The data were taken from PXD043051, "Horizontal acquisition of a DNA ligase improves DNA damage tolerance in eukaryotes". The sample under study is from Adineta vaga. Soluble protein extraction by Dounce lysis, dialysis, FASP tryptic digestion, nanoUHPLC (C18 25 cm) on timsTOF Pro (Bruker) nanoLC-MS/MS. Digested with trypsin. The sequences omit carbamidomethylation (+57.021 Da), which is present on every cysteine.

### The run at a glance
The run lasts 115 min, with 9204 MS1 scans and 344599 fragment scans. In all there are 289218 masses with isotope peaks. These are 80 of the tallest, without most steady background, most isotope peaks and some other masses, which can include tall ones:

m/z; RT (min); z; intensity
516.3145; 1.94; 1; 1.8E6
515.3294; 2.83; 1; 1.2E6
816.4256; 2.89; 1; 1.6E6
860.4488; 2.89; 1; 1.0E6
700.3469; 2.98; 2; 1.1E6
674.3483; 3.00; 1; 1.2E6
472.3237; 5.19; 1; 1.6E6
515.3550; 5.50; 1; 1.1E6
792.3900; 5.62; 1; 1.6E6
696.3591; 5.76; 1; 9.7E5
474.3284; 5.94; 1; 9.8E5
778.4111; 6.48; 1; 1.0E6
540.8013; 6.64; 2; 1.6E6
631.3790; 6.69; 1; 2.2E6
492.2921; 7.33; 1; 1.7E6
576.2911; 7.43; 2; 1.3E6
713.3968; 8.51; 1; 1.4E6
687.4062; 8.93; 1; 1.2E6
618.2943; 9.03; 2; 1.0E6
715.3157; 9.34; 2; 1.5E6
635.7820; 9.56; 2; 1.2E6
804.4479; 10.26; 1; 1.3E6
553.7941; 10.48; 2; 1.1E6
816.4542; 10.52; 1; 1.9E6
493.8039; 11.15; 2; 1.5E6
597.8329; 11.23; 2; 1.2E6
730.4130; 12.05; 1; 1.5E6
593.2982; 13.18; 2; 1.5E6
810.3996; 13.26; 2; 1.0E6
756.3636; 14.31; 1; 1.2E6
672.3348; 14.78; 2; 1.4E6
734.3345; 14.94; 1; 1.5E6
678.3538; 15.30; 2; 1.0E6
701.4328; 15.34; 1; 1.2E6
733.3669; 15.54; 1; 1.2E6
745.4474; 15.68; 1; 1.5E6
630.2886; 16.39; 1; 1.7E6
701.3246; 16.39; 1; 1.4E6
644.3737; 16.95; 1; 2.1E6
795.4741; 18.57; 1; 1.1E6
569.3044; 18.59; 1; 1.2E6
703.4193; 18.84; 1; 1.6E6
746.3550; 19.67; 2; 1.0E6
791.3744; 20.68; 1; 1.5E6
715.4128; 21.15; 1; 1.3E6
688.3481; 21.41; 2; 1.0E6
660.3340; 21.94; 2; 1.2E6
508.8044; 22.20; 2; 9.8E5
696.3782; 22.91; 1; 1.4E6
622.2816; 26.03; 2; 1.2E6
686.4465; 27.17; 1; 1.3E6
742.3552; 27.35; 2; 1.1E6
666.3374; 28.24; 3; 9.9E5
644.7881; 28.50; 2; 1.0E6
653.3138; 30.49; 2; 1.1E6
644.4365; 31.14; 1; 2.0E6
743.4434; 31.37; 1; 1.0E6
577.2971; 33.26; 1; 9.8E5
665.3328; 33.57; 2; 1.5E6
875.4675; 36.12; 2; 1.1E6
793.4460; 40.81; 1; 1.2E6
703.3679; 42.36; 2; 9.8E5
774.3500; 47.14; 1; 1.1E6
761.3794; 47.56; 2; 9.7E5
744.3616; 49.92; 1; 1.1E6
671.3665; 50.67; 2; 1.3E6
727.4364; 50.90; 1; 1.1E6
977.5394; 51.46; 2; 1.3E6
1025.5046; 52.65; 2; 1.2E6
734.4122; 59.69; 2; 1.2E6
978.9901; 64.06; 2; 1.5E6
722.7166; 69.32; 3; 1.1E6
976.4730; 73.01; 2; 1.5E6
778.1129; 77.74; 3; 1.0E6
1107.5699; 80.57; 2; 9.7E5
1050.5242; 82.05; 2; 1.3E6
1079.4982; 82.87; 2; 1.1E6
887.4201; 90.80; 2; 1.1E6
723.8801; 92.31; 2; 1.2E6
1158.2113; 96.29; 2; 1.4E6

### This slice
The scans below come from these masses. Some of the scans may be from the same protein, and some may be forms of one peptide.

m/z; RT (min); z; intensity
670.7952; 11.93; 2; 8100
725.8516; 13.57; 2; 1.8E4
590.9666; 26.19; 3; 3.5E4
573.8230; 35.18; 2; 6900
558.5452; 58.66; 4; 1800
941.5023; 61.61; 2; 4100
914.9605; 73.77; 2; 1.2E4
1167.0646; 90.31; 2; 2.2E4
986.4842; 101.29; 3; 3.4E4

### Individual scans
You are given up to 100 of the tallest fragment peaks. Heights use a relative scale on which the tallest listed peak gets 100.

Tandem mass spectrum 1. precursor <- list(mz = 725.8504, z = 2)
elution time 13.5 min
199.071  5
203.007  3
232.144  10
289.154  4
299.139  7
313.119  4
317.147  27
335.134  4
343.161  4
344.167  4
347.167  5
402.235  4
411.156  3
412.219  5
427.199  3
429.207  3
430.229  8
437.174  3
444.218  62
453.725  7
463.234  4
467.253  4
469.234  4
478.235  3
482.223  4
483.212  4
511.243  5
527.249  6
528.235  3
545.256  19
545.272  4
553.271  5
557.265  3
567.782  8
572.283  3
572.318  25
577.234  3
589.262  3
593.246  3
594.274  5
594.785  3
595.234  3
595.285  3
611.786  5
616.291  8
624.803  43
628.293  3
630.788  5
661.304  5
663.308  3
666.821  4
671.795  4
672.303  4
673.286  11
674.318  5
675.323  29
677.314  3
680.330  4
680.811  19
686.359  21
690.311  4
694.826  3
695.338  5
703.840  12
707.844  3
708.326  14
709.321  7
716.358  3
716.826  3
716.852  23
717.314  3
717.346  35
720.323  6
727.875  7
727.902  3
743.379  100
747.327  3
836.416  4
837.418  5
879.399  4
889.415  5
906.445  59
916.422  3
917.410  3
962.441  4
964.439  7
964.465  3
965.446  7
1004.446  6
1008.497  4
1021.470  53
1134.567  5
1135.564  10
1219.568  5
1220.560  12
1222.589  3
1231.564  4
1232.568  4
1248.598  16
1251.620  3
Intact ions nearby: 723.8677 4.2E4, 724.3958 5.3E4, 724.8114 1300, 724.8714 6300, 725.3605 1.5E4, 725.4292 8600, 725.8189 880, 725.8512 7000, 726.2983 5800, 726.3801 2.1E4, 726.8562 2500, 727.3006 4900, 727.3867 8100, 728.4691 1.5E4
Peak assignments:
- 232.144: y2
- 347.167: y3
- 444.218: y4
- 572.318: y5
- 686.359: y6
- 743.379: y7
- 906.445: y8
- 453.725: y8^2
- 1021.470: y9
- 511.243: y9^2
- 1134.567: y10
- 567.782: y10^2
- 1248.598: y11
- 624.803: y11^2
- 675.323: y12^2
- 317.147: b3
- 430.229: b4
- 545.256: b5
- 708.326: b6
- 879.399: b8
- 1219.568: b11
- 427.199: y4-NH3
- 889.415: y8-NH3
- 1004.446: y9-NH3
- 1231.564: y11-NH3
- 616.291: y11-NH3^2
- 666.821: y12-NH3^2
- 299.139: b3-H2O
- 412.219: b4-H2O
- 527.249: b5-H2O
- 528.235: b5-NH3
- 690.311: b6-H2O
- 747.327: b7-H2O
- 289.154: a3
- 402.235: a4
- 680.330: a6
- 716.852: p-H2O^2
- 717.346: p-NH3^2
- 335.134: YGN internal
- 343.161: NLD internal
- 463.234: YGNK internal
- 1232.568: y11-NH3 iso1
Candidate peptides:
- TTNLDYGNKPDGR - very high

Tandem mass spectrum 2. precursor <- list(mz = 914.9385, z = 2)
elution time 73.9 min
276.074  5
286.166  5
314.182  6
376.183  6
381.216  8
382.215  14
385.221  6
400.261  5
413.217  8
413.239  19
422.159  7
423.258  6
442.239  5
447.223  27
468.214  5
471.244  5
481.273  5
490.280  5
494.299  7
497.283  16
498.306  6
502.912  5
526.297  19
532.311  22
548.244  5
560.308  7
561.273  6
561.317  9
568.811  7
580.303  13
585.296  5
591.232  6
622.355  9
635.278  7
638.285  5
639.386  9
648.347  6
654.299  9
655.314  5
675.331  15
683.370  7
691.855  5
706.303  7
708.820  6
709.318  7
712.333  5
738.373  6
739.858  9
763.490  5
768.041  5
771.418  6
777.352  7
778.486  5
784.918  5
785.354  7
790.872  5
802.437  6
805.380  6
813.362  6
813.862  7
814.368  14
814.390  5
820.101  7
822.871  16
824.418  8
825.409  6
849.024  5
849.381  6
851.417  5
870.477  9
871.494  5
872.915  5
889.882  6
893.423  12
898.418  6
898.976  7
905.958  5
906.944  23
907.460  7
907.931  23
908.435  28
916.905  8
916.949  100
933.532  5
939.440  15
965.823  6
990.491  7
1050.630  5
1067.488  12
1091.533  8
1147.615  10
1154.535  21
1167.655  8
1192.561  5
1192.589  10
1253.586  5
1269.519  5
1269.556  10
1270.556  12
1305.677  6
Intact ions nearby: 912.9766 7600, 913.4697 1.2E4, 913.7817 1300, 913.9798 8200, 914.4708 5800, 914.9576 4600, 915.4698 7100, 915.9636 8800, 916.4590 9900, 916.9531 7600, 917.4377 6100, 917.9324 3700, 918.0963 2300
Peak assignments:
- 381.216: y3
- 494.299: y4
- 824.418: y7
- 939.440: y8
- 1067.488: y9
- 1154.535: y10
- 1269.556: y11
- 635.278: y11^2
- 708.820: y12^2
- 822.871: y14^2
- 413.239: b4
- 560.308: b5
- 675.331: b6
- 813.862: y14-H2O^2
- 814.368: y14-NH3^2
- 532.311: a5
- 709.318: y12^2 iso1
- 1270.556: y11 iso1
Candidate peptides:
- ALIDFDSQDSNELSFK - very high

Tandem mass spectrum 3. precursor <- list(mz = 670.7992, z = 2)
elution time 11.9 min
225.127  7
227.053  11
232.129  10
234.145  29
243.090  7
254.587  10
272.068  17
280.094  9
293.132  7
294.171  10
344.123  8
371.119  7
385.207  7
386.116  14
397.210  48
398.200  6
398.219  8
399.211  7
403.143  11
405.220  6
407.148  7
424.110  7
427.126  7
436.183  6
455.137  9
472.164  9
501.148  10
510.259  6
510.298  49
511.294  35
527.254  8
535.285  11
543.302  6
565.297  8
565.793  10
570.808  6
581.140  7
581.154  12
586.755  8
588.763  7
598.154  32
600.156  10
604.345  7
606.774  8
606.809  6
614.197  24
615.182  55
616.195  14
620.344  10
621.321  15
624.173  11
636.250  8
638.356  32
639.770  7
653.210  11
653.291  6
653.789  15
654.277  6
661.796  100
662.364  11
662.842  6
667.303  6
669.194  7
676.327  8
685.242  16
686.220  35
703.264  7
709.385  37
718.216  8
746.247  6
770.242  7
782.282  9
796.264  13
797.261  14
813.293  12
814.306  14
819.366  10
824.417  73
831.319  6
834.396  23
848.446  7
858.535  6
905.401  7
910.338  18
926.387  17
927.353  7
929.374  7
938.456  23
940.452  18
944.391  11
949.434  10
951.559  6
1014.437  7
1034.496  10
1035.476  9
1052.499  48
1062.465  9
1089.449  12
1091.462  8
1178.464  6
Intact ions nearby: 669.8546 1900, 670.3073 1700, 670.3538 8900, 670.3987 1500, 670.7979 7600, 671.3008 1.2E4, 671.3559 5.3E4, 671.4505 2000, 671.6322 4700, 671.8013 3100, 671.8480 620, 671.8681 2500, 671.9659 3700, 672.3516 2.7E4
Peak assignments:
- 234.145: y2
- 397.210: y3
- 510.298: y4
- 638.356: y5
- 709.385: y6
- 824.417: y7
- 938.456: y8
- 1052.499: y9
- 606.774: y10^2
- 403.143: b3
- 831.319: b7
- 944.391: b8
- 620.344: y5-H2O
- 621.321: y5-NH3
- 1034.496: y9-H2O
- 1035.476: y9-NH3
- 272.068: b2-NH3
- 386.116: b3-NH3
- 614.197: b5-H2O
- 615.182: b5-NH3
- 685.242: b6-H2O
- 686.220: b6-NH3
- 813.293: b7-H2O
- 926.387: b8-H2O
- 927.353: b8-NH3
- 1089.449: b9-H2O
- 661.796: p-H2O^2
- 344.123: NND internal
Candidate peptides:
- QCNNDAQLYSK - very high

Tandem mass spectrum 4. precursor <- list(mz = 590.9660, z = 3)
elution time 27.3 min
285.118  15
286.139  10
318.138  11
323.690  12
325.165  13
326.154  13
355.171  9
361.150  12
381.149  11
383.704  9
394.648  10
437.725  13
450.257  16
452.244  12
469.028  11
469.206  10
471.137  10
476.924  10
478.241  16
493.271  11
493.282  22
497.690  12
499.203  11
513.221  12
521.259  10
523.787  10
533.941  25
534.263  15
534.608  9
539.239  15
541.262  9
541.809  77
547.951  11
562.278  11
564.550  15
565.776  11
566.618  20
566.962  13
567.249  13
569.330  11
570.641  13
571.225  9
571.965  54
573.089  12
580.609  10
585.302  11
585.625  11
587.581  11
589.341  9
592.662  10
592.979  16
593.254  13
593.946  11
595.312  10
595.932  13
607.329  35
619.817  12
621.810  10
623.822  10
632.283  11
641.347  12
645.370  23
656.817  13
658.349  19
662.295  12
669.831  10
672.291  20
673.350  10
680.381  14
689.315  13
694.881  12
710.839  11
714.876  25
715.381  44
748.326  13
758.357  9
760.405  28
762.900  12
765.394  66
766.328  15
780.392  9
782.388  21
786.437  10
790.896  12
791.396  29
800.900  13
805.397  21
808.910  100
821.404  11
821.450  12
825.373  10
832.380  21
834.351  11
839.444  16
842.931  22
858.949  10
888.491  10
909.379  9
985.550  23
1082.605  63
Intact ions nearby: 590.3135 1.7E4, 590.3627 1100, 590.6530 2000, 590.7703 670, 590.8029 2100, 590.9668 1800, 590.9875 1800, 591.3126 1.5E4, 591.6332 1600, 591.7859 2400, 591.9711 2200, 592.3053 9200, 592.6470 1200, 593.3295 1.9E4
Peak assignments: no ion series assigned
Candidate peptides: no confident match

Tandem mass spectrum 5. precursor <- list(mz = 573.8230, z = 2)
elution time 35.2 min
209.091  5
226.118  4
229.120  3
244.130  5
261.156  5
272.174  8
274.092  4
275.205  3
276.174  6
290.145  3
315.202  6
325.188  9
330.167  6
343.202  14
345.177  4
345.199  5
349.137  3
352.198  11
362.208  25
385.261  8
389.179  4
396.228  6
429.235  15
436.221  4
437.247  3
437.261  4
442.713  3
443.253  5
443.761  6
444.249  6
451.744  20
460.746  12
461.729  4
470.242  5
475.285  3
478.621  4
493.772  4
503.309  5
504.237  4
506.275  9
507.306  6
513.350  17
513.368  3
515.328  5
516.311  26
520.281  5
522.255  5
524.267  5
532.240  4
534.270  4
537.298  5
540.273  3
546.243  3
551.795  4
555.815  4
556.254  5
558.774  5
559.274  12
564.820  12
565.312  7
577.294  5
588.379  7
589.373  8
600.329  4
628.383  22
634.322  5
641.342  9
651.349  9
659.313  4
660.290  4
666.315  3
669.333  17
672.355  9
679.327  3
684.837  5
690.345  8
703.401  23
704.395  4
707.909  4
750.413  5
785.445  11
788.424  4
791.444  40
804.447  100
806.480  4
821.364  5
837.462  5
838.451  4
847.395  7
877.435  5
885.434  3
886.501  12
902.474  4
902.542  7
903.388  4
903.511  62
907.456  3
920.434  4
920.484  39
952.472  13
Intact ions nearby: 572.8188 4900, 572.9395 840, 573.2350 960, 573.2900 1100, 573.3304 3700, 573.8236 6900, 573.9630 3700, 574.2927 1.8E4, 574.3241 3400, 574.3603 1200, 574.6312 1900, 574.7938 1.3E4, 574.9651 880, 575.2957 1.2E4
Peak assignments:
- 261.156: y2
- 362.208: y3
- 475.285: y4
- 588.379: y5
- 804.447: y7
- 903.511: y8
- 244.130: b2
- 343.202: b3
- 559.274: b5
- 672.355: b6
- 785.445: b7
- 886.501: b8
- 345.177: y3-NH3
- 443.253: y8-H2O^2
- 226.118: b2-H2O
- 325.188: b3-H2O
- 315.202: a3
- 564.820: p-H2O^2
- 565.312: p-NH3^2
- 330.167: ESI internal
- 429.235: VESI internal
Candidate peptides:
- KDVESIITNK - low
- KDEVSIITNK - very low

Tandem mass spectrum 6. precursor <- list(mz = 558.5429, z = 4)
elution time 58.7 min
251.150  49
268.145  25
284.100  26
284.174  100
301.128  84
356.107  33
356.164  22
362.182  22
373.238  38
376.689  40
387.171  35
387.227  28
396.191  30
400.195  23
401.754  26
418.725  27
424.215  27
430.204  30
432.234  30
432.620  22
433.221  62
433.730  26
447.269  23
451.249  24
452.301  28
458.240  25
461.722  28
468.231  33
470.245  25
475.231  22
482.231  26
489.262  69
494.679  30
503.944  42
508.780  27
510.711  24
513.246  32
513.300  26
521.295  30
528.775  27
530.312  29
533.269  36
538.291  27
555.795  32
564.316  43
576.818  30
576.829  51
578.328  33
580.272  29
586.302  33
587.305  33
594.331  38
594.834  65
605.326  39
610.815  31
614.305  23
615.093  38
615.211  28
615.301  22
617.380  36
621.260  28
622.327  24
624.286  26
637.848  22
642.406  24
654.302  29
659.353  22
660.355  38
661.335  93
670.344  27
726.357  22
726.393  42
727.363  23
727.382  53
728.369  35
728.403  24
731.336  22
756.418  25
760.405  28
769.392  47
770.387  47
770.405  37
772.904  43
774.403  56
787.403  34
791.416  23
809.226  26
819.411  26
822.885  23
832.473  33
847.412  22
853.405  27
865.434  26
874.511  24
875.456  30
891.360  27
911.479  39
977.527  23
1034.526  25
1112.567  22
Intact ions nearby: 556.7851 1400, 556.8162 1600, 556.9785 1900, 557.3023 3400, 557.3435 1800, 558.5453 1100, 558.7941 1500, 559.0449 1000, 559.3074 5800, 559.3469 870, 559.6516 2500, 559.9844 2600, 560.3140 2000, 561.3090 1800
Peak assignments:
- 284.174: y2
- 530.312: y4
- 659.353: y5
- 787.403: y6
- 301.128: b2
- 727.382: b6
- 977.527: b8
- 489.262: b8^2
- 594.331: b10^2
- 769.392: y6-H2O
- 770.387: y6-NH3
- 528.775: b9-H2O^2
- 1034.526: b17-NH3^2
Candidate peptides:
- YHIDVVHLPIQEQEFVHK - high

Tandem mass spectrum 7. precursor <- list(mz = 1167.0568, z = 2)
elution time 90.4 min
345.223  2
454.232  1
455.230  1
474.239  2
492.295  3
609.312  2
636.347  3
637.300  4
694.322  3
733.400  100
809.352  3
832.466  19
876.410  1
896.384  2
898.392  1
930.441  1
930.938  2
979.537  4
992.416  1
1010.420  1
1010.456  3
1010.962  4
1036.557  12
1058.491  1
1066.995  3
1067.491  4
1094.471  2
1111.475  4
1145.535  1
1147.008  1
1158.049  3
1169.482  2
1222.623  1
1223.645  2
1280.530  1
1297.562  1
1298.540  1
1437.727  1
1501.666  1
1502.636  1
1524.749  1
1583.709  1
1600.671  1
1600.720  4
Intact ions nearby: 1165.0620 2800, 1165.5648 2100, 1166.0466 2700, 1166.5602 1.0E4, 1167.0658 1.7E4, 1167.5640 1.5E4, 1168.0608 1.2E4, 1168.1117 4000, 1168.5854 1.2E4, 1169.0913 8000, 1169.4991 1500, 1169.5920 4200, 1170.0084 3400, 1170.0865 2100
Peak assignments:
- 345.223: y3
- 492.295: y4
- 636.347: y6
- 733.400: y7
- 832.466: y8
- 979.537: y9
- 1036.557: y10
- 1222.623: y11
- 1437.727: y13
- 1524.749: y14
- 930.441: y17^2
- 1010.456: y18^2
- 1066.995: y19^2
- 474.239: b4
- 637.300: b5
- 694.322: b6
- 809.352: b7
- 896.384: b8
- 1010.420: b9
- 1111.475: b10
- 1297.562: b11
- 1501.666: b13
- 1600.720: b14
- 1058.491: y19-NH3^2
- 992.416: b9-H2O
- 1280.530: b11-NH3
- 1583.709: b14-NH3
- 1158.049: p-H2O^2
- 930.938: y17^2 iso1
- 1010.962: y18^2 iso1
- 1067.491: y19^2 iso1
Candidate peptides:
- SILCYGDSNTWGFVPGSFGIR - very high

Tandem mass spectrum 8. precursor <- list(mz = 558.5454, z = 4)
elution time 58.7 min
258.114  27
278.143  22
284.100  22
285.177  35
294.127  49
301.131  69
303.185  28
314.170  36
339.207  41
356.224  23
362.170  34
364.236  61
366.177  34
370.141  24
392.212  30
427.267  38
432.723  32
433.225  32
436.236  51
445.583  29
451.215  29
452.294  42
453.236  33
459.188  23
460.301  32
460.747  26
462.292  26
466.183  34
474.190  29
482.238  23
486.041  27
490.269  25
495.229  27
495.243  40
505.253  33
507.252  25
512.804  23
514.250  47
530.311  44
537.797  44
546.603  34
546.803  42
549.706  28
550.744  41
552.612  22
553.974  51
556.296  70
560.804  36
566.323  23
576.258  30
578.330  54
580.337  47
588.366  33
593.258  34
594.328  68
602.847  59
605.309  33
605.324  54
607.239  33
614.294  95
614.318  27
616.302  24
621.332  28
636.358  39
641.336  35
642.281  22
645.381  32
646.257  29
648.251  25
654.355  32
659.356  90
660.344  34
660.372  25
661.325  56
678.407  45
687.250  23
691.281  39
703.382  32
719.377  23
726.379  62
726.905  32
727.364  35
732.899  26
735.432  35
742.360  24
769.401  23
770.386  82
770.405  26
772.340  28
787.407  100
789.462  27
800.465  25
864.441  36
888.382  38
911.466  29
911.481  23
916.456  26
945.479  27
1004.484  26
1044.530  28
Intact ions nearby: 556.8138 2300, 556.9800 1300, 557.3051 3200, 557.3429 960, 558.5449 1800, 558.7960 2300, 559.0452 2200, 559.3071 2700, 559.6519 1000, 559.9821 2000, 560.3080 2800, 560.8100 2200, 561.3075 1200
The same precursor as scan 6 and at about the same time. Recurring here: scan 6's b2, b10^2, y4, y5 and y6.
Peak assignments:
- 530.311: y4
- 659.356: y5
- 787.407: y6
- 916.456: y7
- 1044.530: y8
- 301.131: b2
- 864.441: b7
- 432.723: b7^2
- 537.797: b9^2
- 594.328: b10^2
- 641.336: y5-H2O
- 769.401: y6-H2O
- 770.386: y6-NH3
- 514.250: y8-NH3^2
- 314.170: DVV internal
- 339.207: PIQ internal
- 366.177: HID internal
- 433.225: b7^2 iso1
Candidate peptides:
- YHIDVVHLPIQEQEFVHK - very high

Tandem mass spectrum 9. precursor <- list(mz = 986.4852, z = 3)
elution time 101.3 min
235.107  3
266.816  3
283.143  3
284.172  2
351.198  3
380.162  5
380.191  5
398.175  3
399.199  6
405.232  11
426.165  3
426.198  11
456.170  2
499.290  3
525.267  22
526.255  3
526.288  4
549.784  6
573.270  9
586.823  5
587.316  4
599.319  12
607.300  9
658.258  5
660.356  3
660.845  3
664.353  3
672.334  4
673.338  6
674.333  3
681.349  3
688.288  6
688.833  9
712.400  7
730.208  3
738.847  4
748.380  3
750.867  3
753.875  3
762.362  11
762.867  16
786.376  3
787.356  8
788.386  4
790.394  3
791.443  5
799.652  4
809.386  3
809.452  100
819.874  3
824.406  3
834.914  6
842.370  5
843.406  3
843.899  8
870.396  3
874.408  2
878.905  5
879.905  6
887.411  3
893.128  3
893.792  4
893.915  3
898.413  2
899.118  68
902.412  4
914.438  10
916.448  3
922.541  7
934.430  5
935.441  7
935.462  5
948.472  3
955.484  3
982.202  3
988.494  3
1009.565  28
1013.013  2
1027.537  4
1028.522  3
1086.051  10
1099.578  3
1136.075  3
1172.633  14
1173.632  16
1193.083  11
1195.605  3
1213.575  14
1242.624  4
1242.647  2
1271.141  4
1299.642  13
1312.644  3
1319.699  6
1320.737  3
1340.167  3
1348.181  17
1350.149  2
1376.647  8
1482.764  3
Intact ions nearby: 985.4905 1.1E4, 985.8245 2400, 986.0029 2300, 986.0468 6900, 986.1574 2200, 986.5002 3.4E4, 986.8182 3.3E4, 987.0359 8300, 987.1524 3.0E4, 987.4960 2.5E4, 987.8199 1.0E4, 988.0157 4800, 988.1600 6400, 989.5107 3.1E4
Peak assignments: no ion series assigned
Candidate peptides: none found

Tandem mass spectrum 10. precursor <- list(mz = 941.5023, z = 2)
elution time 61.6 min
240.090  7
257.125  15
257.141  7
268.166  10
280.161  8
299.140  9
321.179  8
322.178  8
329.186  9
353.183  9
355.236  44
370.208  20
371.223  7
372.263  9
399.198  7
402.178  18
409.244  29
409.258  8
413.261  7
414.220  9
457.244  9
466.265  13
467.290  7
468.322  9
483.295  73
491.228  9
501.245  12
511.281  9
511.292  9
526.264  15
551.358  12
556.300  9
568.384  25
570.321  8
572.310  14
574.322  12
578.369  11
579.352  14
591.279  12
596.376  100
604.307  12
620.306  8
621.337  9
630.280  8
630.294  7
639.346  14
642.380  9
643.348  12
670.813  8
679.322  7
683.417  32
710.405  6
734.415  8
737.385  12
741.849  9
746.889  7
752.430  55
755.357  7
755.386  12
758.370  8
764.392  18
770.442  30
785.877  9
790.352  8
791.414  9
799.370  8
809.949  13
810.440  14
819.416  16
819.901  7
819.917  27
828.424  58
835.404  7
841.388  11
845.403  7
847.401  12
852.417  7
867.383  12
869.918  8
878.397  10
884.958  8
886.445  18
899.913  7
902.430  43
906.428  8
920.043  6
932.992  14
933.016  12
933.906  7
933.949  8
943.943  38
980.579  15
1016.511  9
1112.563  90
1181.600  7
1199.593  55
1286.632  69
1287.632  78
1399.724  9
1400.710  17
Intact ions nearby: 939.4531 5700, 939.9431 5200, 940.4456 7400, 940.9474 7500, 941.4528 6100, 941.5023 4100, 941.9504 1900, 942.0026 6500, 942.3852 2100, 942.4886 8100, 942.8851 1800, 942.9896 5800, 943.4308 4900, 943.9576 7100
Peak assignments:
- 409.244: y3
- 572.310: y4
- 643.348: y5
- 758.370: y6
- 845.403: y7
- 902.430: y8
- 1112.563: y10
- 1199.593: y11
- 1286.632: y12
- 1399.724: y13
- 764.392: y14^2
- 828.424: y15^2
- 884.958: y16^2
- 355.236: b3
- 483.295: b4
- 596.376: b5
- 683.417: b6
- 770.442: b7
- 980.579: b9
- 1181.600: y11-H2O
- 755.386: y14-H2O^2
- 819.416: y15-H2O^2
- 819.901: y15-NH3^2
- 466.265: b4-NH3
- 578.369: b5-H2O
- 579.352: b5-NH3
- 752.430: b7-H2O
- 568.384: a5
- 932.992: p-NH3^2
- 257.125: QQ internal
- 268.166: PIG internal
- 370.208: IQQ internal
- 457.244: QQLS internal
- 819.917: y15-H2O^2 iso1
- 1287.632: y12 iso1
Candidate peptides:
- IIQQLSSPIGSDAYYVK - very high
Probable second peptide in the scan: TYHVEPNELLLGEIQK (2+), giving b3 402.178, b4 501.245, y5 574.322, b5 630.294, b7 841.388

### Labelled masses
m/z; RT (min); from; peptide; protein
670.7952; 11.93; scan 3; QCNNDAQLYSK; RUN and TBC1 domain-containing protein 3 (A0A814DG98)
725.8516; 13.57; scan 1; TTNLDYGNKPDGR; SGNH hydrolase-type esterase domain-containing protein (A0A815SM53)
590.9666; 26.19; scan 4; no label; -
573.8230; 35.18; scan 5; KDVESIITNK (only a guess); -
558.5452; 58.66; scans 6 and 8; YHIDVVHLPIQEQEFVHK; RUN and TBC1 domain-containing protein 3 (A0A814DG98)
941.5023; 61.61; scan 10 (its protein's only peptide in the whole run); IIQQLSSPIGSDAYYVK; LisH domain-containing protein ARMC9 (A0A814U491) (rests on one peptide)
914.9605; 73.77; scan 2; ALIDFDSQDSNELSFK; RUN and TBC1 domain-containing protein 3 (A0A814DG98)
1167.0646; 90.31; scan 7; SILCYGDSNTWGFVPGSFGIR; SGNH hydrolase-type esterase domain-containing protein (A0A815SM53)
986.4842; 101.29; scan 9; no label; -

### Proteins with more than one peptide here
- Scans 1 and 7: 2 peptides of SGNH hydrolase-type esterase domain-containing protein (OKA104_LOCUS33761, A0A815SM53, Adineta steineri). These scans cover residues 3-23 and 56-68 of its 222 residues.
- Scans 2, 3, 6 and 8: 3 peptides of RUN and TBC1 domain-containing protein 3 (EDS130_LOCUS12478, A0A814DG98, Adineta ricciae). These scans cover residues 134-151, 205-215 and 559-574 of its 819 residues.